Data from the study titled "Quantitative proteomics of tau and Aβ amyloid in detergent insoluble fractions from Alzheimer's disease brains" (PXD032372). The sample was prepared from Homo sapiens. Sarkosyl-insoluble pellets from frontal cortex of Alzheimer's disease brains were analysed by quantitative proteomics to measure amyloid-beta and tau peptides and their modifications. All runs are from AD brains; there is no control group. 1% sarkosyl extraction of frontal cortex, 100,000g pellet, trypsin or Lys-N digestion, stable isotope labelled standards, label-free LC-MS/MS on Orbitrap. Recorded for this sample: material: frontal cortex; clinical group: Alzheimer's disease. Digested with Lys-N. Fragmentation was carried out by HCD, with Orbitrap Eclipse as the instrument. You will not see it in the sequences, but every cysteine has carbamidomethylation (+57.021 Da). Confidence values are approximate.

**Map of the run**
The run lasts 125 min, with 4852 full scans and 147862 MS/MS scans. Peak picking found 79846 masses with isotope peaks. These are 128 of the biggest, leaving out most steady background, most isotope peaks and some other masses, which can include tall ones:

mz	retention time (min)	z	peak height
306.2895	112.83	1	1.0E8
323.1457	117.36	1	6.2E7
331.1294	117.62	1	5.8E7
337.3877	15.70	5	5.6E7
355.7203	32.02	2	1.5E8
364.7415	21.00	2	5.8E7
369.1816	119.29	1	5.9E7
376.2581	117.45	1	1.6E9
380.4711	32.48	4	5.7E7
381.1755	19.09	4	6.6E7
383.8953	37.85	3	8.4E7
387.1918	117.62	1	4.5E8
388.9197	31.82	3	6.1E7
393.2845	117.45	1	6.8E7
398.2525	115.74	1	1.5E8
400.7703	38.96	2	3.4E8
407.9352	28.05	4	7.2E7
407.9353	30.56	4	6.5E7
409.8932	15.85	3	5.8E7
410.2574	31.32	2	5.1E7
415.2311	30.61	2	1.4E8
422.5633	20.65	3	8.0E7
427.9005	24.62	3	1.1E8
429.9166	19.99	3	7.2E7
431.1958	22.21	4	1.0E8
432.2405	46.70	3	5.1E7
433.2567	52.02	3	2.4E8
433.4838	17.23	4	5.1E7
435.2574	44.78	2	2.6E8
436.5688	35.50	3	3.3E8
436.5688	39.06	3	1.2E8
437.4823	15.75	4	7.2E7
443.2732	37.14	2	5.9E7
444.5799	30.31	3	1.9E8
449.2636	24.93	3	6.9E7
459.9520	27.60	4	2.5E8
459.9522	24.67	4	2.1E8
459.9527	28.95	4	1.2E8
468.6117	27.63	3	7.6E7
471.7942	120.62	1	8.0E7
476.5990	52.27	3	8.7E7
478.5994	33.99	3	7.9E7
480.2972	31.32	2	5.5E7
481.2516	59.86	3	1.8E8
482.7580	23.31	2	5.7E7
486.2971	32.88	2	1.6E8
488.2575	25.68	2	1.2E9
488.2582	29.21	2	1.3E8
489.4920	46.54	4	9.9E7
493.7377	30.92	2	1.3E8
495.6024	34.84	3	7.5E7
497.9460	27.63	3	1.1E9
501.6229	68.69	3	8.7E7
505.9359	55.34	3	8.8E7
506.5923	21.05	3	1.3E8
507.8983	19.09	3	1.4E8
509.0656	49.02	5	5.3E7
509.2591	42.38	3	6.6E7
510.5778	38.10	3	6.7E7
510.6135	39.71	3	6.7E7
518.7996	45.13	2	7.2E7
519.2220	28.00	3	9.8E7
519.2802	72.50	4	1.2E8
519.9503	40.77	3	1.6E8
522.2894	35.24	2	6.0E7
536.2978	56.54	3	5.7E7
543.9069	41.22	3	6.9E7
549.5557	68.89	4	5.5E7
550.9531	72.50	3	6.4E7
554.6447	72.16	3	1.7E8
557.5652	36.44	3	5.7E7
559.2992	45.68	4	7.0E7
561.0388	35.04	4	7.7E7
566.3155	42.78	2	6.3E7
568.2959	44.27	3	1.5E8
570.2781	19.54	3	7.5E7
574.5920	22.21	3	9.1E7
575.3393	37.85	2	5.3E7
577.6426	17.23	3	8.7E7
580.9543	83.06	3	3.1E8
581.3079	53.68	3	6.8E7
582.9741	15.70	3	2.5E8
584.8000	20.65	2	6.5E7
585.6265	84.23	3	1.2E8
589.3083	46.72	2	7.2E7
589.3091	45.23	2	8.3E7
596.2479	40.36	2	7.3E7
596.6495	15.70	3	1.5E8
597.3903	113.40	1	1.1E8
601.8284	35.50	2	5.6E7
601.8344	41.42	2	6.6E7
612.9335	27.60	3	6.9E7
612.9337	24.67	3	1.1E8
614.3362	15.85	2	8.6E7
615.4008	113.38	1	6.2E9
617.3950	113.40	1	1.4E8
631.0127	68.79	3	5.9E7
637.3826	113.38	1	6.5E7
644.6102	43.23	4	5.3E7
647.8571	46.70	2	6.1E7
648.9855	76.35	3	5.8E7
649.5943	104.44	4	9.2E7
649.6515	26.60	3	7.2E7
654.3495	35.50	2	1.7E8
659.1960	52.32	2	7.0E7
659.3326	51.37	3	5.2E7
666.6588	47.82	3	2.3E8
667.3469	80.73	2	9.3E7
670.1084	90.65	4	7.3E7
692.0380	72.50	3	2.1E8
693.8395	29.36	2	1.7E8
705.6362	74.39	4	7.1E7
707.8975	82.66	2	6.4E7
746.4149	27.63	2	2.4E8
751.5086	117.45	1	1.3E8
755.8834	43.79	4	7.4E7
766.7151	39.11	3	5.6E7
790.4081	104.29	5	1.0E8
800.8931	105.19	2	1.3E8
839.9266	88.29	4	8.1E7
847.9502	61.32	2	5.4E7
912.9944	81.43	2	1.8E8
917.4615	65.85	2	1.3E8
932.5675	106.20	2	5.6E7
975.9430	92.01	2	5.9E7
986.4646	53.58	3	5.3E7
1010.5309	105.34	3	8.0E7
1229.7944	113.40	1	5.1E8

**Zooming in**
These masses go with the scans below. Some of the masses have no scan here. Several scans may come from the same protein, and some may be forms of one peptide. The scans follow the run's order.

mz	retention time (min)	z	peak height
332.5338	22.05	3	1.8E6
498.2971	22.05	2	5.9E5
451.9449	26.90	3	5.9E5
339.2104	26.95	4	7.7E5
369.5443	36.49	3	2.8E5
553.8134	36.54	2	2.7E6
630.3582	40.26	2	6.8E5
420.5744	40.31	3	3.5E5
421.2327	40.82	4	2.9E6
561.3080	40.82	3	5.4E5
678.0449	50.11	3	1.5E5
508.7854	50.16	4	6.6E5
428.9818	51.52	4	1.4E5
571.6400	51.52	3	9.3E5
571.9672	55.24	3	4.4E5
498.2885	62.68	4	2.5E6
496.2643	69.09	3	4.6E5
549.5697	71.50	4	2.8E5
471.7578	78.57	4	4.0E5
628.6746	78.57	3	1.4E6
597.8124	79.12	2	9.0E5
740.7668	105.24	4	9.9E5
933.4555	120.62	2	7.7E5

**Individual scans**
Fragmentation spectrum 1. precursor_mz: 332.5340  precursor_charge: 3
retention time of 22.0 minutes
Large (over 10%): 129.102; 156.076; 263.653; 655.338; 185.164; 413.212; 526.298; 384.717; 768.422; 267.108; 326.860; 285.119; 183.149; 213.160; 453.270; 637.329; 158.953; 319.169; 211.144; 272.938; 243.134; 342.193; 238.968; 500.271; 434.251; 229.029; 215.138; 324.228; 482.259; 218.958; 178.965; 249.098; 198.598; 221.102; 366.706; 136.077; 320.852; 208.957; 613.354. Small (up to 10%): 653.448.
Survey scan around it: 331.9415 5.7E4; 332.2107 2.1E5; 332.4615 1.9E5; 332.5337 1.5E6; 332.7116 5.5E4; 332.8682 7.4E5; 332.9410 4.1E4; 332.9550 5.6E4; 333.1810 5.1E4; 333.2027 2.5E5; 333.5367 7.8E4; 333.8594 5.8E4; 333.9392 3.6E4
Rank 1: KVLELKEH
Reliability: 99%
Runners-up: none close
Assignments: {"156.076": "y1", "185.164": "internal VL-CO", "198.598": "y3-NH3²⁺", "211.144": "b2-NH3", "213.160": "internal VL", "215.138": "internal LE-CO", "243.134": "internal LE", "263.653": "y4²⁺", "267.108": "y2-H2O", "285.119": "y2", "319.169": "y5-H2O²⁺", "324.228": "b3-NH3", "326.860": "prec-NH3³⁺", "384.717": "y6²⁺", "413.212": "y3", "434.251": "y7²⁺", "453.270": "b4-NH3", "500.271": "internal ELKE", "526.298": "y4", "637.329": "y5-H2O", "655.338": "y5", "768.422": "y6"}

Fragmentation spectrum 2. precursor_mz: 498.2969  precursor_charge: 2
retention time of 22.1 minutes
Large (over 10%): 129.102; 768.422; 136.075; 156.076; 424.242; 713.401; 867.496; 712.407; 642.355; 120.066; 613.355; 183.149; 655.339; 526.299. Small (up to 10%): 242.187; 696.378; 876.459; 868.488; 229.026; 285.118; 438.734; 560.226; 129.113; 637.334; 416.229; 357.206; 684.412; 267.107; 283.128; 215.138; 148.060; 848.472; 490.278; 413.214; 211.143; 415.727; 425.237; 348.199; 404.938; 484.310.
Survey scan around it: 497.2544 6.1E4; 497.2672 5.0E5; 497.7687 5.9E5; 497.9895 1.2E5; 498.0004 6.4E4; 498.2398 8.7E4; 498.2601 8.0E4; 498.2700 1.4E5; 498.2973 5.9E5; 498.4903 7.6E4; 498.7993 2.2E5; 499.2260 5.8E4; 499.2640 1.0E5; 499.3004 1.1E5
Same neutral mass as scan 1, at another charge and at about the same time. The peaks in common include scan 1's y1, y2, y3, y4, y5 and y6.
Rank 1: KVLELKEH
Reliability: 99%
Runners-up: none close
Assignments: {"156.076": "y1", "211.143": "b2-NH3", "267.107": "y2-H2O", "285.118": "y2", "413.214": "y3", "484.310": "internal LELK", "526.299": "y4", "637.334": "y5-H2O", "655.339": "y5", "768.422": "y6", "867.496": "y7"}

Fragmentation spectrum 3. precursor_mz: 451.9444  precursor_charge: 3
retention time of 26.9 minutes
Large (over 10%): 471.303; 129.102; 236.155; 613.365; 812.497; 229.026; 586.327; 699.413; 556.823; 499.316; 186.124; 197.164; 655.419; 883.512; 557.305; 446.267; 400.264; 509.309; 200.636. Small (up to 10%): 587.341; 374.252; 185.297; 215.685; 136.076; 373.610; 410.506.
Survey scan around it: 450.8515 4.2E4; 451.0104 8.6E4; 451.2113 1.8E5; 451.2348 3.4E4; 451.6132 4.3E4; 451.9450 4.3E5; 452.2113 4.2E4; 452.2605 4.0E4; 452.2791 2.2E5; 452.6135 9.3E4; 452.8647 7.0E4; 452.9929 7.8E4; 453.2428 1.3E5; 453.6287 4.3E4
Rank 1: KLDGKLIDPKRA
Reliability: 99%
Runners-up: none close
Assignments: {"186.124": "internal GK", "236.155": "y4²⁺", "374.252": "y3", "446.267": "prec-NH3³⁺", "471.303": "y4", "556.823": "y10²⁺", "586.327": "y5", "613.365": "y11²⁺", "655.419": "b6", "699.413": "y6", "812.497": "y7"}

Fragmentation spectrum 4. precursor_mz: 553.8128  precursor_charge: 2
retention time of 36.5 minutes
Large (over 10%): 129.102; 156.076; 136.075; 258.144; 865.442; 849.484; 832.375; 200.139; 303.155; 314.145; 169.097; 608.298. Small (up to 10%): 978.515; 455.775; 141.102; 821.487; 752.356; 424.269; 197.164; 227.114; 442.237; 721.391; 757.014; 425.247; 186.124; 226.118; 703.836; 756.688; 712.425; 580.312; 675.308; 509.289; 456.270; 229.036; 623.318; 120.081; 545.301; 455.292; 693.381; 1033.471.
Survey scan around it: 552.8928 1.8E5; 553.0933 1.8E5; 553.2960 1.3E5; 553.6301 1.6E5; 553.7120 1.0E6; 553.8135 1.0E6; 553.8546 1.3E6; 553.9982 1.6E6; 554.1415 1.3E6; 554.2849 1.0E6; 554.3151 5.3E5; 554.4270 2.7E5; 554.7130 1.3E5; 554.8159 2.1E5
Rank 1: KLLEVEHPAA
Reliability: 99%
Runners-up: none close
Assignments: {"258.144": "y3", "303.155": "y6-H2O²⁺", "425.247": "b7²⁺", "509.289": "b9²⁺", "545.301": "prec-NH3²⁺", "623.318": "y6", "712.425": "b6", "752.356": "y7", "821.487": "a7", "849.484": "b7", "865.442": "y8", "978.515": "y9"}

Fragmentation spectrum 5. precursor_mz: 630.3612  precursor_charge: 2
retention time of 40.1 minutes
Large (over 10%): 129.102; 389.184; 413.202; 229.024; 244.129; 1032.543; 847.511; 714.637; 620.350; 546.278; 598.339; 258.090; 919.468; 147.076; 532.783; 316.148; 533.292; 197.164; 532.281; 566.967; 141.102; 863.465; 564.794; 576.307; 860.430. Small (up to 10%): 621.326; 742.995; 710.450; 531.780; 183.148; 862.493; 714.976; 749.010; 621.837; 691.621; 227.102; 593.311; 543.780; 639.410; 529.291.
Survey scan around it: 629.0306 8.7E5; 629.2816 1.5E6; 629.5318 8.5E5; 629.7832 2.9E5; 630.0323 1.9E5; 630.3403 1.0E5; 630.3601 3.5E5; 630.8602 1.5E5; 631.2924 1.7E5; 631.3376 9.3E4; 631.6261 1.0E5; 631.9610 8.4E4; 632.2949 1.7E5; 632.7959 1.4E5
Rank 1: KVLANLAHPPAE
Reliability: 99%
Runners-up: none close
Assignments: {"316.148": "y3", "413.202": "y4", "621.837": "prec-NH3²⁺", "639.410": "b6", "710.450": "b7", "847.511": "b8", "919.468": "y9", "1032.543": "y10"}

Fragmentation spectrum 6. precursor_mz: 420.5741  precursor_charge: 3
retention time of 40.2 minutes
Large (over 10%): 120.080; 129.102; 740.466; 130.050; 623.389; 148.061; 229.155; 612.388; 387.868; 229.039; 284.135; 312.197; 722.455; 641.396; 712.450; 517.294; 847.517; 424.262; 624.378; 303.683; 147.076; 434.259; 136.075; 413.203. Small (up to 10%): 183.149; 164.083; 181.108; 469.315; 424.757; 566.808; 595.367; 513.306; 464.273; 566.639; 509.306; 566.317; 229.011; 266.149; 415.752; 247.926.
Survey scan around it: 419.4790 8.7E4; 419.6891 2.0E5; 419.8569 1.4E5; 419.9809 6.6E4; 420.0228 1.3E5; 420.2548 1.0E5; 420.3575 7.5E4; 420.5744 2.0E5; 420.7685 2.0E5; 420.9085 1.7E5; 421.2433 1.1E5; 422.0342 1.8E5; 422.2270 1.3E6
Rank 1: KVLANLAHPPAE
Reliability: 90%
Runners-up: none close
Assignments: {"130.050": "y1-H2O", "148.061": "y1", "413.203": "y4", "415.752": "b8-NH3²⁺", "424.262": "b8²⁺", "464.273": "b9-NH3²⁺", "509.306": "b5-NH3", "566.317": "y11²⁺", "847.517": "b8"}

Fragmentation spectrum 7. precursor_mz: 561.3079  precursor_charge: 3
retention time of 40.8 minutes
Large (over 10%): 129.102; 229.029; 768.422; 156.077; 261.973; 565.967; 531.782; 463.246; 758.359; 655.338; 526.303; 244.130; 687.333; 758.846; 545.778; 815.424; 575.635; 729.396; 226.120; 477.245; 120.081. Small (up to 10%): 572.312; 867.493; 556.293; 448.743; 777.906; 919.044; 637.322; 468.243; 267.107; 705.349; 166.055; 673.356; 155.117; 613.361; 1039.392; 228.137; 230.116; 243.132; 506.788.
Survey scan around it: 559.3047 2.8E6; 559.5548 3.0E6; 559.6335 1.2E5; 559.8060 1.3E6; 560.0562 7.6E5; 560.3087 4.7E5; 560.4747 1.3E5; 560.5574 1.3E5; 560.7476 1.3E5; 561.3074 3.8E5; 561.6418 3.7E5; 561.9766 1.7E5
Relative to scan 1, this peptide measures about 686.32 Da heavier. Recurring here: that scan's y1, y4, y5 and y6.
Rank 1: KDAASVDKVLELKEH
Reliability: 99%
Runners-up: none close
Assignments: {"156.077": "y1", "226.120": "b2-H2O", "230.116": "internal AAS", "244.130": "b2", "267.107": "y2-H2O", "448.743": "b9-H2O²⁺", "526.303": "y4", "572.312": "b6", "637.322": "y5-H2O", "655.338": "y5", "687.333": "b7", "768.422": "y6", "815.424": "b8", "867.493": "y7"}

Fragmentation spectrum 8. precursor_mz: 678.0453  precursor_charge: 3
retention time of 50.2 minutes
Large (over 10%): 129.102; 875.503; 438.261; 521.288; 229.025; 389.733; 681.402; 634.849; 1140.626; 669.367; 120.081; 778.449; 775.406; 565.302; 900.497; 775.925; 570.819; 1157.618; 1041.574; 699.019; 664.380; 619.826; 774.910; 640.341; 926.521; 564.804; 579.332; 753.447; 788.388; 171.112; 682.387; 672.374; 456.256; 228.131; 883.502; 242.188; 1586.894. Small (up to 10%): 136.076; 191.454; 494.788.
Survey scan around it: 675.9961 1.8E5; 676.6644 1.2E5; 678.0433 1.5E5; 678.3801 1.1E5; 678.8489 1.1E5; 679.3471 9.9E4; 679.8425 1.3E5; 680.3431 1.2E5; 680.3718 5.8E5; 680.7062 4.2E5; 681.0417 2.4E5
Rank 1: KILEPTAFQEPPPKPSRP
Reliability: 90%
Runners-up: none close
Assignments: {"120.081": "imm(F)", "242.188": "b2", "389.733": "y7²⁺", "438.261": "y8²⁺", "456.256": "y4", "640.341": "y11²⁺", "664.380": "y6-NH3", "672.374": "prec-NH3³⁺", "681.402": "y6", "753.447": "b7", "774.910": "y14²⁺", "775.406": "y14²⁺+i", "778.449": "y7", "875.503": "y8", "883.502": "b8-NH3", "1157.618": "b10"}

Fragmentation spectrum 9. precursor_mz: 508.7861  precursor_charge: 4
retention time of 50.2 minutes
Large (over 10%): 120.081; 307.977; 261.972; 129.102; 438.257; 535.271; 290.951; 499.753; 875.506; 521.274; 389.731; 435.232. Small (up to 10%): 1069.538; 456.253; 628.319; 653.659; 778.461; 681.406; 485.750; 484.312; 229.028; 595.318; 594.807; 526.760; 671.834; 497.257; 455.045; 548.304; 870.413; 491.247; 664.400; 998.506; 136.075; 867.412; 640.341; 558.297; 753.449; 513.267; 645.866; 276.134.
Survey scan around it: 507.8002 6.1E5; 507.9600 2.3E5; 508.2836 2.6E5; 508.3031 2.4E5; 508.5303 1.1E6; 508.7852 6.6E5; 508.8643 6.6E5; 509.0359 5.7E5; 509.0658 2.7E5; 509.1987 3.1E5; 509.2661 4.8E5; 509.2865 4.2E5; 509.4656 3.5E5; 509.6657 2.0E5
Same neutral mass as scan 8, in a different charge state and at about the same time. Recurring here: scan 8's b7, y4, y6, y7, y7²⁺, y8, y8²⁺ and y11²⁺.
Rank 1: KILEPTAFQEPPPKPSRP
Reliability: 90%
Runners-up: none close
Assignments: {"120.081": "imm(F)", "276.134": "internal FQ", "389.731": "y7²⁺", "438.257": "y8²⁺", "456.253": "y4", "484.312": "b4", "558.297": "y10-NH3²⁺", "640.341": "y11²⁺", "664.400": "b6-H2O", "681.406": "y6", "753.449": "b7", "778.461": "y7", "875.506": "y8"}

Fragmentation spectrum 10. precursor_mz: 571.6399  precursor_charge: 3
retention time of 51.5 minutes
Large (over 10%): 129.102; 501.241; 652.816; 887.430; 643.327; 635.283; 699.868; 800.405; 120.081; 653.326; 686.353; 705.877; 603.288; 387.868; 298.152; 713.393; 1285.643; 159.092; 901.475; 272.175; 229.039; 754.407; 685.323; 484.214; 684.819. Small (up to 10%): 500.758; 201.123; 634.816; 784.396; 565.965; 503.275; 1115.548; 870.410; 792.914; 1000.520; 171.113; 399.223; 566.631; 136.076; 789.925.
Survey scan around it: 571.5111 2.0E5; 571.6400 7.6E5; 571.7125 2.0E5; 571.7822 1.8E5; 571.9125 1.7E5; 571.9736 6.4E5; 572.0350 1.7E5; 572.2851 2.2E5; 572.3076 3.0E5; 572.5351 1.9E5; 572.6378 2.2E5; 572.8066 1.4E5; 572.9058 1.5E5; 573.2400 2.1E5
Rank 1: KWIGLDLSNGKPRDN
Reliability: 99%
Runners-up: none close
Assignments: {"159.092": "imm(W)", "171.113": "internal IG", "201.123": "internal LS", "298.152": "b2-NH3", "399.223": "internal IGLD", "484.214": "y4-NH3", "500.758": "y9²⁺", "501.241": "y4", "565.965": "prec-NH3³⁺", "634.816": "y12-NH3²⁺", "643.327": "y12²⁺", "686.353": "y6", "699.868": "y13²⁺", "713.393": "b6", "784.396": "y14-NH3²⁺", "792.914": "y14²⁺", "800.405": "y7", "870.410": "y8-NH3", "887.430": "y8", "1000.520": "y9", "1115.548": "y10", "1285.643": "y12"}

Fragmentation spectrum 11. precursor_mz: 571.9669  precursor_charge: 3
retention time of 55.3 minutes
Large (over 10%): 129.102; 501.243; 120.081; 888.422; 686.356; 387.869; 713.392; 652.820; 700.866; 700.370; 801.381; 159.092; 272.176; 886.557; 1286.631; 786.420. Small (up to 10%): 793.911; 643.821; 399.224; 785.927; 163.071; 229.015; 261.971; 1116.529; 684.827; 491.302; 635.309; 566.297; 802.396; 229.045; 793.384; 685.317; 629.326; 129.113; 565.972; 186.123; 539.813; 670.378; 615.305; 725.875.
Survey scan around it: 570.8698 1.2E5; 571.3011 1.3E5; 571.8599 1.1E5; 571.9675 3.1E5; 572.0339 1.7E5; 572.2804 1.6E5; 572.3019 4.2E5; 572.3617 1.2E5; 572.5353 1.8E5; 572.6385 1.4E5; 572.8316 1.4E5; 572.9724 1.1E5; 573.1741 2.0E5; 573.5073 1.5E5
Relative to scan 10, the neutral mass is about 0.98 Da heavier. Recurring here: scan 10's b6, y4 and y6. Shifted by that mass, divided by the ion's charge: that scan's y7 to 801.381, y8 to 888.422, y10 to 1116.529, y12 to 1286.631, y12²⁺ to 643.821.
Rank 1: KWIGLDLSN[Deamidated]GKPRDN
Reliability: 99%
Runners-up: none close
Assignments: {"129.113": "imm(R)", "159.092": "imm(W)", "399.224": "internal IGLD", "501.243": "y4", "565.972": "prec-H2O³⁺", "566.297": "prec-NH3³⁺", "615.305": "y11²⁺", "629.326": "y5", "635.309": "y12-NH3²⁺", "643.821": "y12²⁺", "686.356": "y6", "700.370": "y13²⁺", "700.866": "y13²⁺+i", "713.392": "b6", "801.381": "y7", "888.422": "y8", "1116.529": "y10", "1286.631": "y12"}

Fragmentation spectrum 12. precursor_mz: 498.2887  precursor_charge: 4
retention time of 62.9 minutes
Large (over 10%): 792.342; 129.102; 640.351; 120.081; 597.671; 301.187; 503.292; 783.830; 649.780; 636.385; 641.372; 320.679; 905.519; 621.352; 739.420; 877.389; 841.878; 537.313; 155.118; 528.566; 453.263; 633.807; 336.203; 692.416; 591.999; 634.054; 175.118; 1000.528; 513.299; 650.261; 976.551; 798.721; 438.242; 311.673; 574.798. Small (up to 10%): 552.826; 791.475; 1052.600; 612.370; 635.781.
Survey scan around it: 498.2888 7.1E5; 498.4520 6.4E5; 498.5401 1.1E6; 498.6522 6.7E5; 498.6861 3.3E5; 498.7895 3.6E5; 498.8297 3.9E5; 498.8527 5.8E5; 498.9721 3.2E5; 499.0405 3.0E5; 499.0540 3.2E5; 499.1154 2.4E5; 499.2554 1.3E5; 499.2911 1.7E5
Rank 1: KAPIRPDIVNFVHTNLR
Reliability: 99%
Runners-up: none close
Assignments: {"120.081": "imm(F)", "175.118": "y1", "311.673": "y5-H2O²⁺", "320.679": "y5²⁺", "503.292": "y4", "552.826": "b10²⁺", "597.671": "y15³⁺", "621.352": "y16³⁺", "640.351": "y5", "739.420": "y6", "1000.528": "y8"}

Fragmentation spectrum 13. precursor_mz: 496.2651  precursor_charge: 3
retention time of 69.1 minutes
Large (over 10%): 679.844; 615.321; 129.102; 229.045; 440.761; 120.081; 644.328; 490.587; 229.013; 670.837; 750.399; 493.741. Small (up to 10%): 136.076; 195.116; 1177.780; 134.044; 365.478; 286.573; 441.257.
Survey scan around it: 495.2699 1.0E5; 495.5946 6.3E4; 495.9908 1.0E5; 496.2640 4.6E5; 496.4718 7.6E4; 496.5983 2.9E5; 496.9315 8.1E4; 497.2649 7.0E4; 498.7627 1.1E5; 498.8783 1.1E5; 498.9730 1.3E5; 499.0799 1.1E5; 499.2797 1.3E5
Rank 1: unknown

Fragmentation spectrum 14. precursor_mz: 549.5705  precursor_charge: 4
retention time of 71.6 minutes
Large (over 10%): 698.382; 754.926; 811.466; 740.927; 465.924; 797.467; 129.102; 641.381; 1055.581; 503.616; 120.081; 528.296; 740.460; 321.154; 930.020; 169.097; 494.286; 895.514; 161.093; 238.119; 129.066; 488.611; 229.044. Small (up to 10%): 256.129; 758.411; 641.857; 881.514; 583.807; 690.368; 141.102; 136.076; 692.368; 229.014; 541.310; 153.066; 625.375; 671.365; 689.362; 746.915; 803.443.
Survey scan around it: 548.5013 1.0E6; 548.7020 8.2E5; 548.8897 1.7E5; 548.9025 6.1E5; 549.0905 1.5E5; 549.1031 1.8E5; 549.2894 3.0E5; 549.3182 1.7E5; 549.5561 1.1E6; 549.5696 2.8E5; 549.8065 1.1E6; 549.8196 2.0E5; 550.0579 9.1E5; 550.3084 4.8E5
Rank 1: KTGVLAAVLASQPSIPRSVGKD selected as M+1
Reliability: 60%
Runners-up: none close
Assignments: {"528.296": "y10²⁺", "583.807": "y11-NH3²⁺", "671.365": "y13²⁺", "740.460": "b8", "758.411": "y7", "1055.581": "y10"}

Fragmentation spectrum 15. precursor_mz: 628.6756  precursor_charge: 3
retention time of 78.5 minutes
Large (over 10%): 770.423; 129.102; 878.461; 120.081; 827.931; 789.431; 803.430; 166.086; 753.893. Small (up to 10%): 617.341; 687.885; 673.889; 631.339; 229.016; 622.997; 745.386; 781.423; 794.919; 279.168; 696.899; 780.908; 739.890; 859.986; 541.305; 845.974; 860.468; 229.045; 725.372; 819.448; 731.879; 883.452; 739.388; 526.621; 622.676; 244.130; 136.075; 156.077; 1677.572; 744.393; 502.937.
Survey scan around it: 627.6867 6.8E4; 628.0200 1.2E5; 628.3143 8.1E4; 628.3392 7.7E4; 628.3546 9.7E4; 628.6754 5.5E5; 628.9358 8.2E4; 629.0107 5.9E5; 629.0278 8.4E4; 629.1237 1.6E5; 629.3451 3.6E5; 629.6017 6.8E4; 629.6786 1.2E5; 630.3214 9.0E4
Rank 1: KTDPVTGRSRGFGFVLF
Reliability: 90%
Runners-up: none close
Assignments: {"120.081": "imm(F)", "166.086": "y1", "279.168": "y2", "541.305": "b5", "622.676": "prec-H2O³⁺", "622.997": "prec-NH3³⁺", "745.386": "b14-NH3²⁺", "753.893": "b14²⁺", "770.423": "y14²⁺", "794.919": "b15-NH3²⁺", "803.430": "b15²⁺", "827.931": "y15²⁺", "878.461": "y16²⁺"}

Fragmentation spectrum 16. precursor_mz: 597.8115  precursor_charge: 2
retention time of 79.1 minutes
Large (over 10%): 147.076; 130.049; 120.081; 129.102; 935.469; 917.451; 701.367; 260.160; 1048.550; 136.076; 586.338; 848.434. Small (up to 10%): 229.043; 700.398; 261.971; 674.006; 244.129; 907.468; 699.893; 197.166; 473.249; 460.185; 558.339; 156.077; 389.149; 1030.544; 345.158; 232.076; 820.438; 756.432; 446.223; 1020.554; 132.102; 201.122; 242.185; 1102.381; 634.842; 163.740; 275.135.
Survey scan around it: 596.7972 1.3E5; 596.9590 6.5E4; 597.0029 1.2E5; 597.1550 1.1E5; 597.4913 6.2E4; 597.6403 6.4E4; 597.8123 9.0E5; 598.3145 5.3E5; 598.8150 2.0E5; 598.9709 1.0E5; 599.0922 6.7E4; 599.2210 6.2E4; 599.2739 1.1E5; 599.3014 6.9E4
Rank 1: KIACLDFSLQ
Reliability: 99%
Runners-up: none close
Assignments: {"120.081": "imm(F)", "130.049": "y1-NH3", "147.076": "y1", "201.122": "internal SL", "232.076": "internal AC", "242.185": "b2", "260.160": "y2", "345.158": "internal IAC", "389.149": "internal CLD", "460.185": "internal ACLD", "473.249": "b4", "586.338": "b5", "701.367": "b6", "820.438": "a7", "848.434": "b7", "907.468": "a8", "917.451": "b8-H2O", "935.469": "b8", "1020.554": "a9", "1030.544": "b9-H2O", "1048.550": "b9"}

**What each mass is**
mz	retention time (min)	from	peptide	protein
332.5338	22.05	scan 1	KVLELKEH	HNRNPDL
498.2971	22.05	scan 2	KVLELKEH	HNRNPDL
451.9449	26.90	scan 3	KLDGKLIDPKRA	HNRNPDL
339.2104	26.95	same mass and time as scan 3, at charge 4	KLDGKLIDPKRA	HNRNPDL
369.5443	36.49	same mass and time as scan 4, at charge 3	KLLEVEHPAA	TCP1
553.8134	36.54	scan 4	KLLEVEHPAA	TCP1
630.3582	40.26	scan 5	KVLANLAHPPAE	PTK2B
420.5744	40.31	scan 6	KVLANLAHPPAE	PTK2B
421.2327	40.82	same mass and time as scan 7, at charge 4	KDAASVDKVLELKEH	HNRNPDL
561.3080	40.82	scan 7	KDAASVDKVLELKEH	HNRNPDL
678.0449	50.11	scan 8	KILEPTAFQEPPPKPSRP	PTK2B
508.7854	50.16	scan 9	KILEPTAFQEPPPKPSRP	PTK2B
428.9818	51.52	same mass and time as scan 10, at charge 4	KWIGLDLSNGKPRDN	TCP1
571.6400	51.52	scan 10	KWIGLDLSNGKPRDN	TCP1
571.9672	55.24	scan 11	KWIGLDLSN[Deamidated]GKPRDN	TCP1
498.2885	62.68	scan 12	KAPIRPDIVNFVHTNLR	RPL4
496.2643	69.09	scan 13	unassigned	-
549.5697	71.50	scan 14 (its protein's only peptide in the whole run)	KTGVLAAVLASQPSIPRSVGKD selected as M+1 (uncertain)	REPS1, if the peptide is right (rests on one peptide)
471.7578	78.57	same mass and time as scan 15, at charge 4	KTDPVTGRSRGFGFVLF	HNRNPDL
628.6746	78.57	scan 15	KTDPVTGRSRGFGFVLF	HNRNPDL
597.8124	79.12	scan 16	KIACLDFSLQ	TCP1
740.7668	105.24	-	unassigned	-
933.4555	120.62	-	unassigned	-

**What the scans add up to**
- Scans 1, 2, 3, 7 and 15: 4 peptides of Heterogeneous nuclear ribonucleoprotein D-like (HNRNPDL, O14979). These scans cover residues 180-223 of its 420 residues.
- Scans 4, 10, 11 and 16: 3 peptides of T-complex protein 1 subunit alpha (TCP1, P17987). These scans cover residues 63-72, 233-242 and 484-498 of its 556 residues.
- Scans 5, 6, 8 and 9: 2 peptides of Protein-tyrosine kinase 2-beta (PTK2B, Q14289). These scans cover residues 703-720 and 998-1009 of its 1009 residues.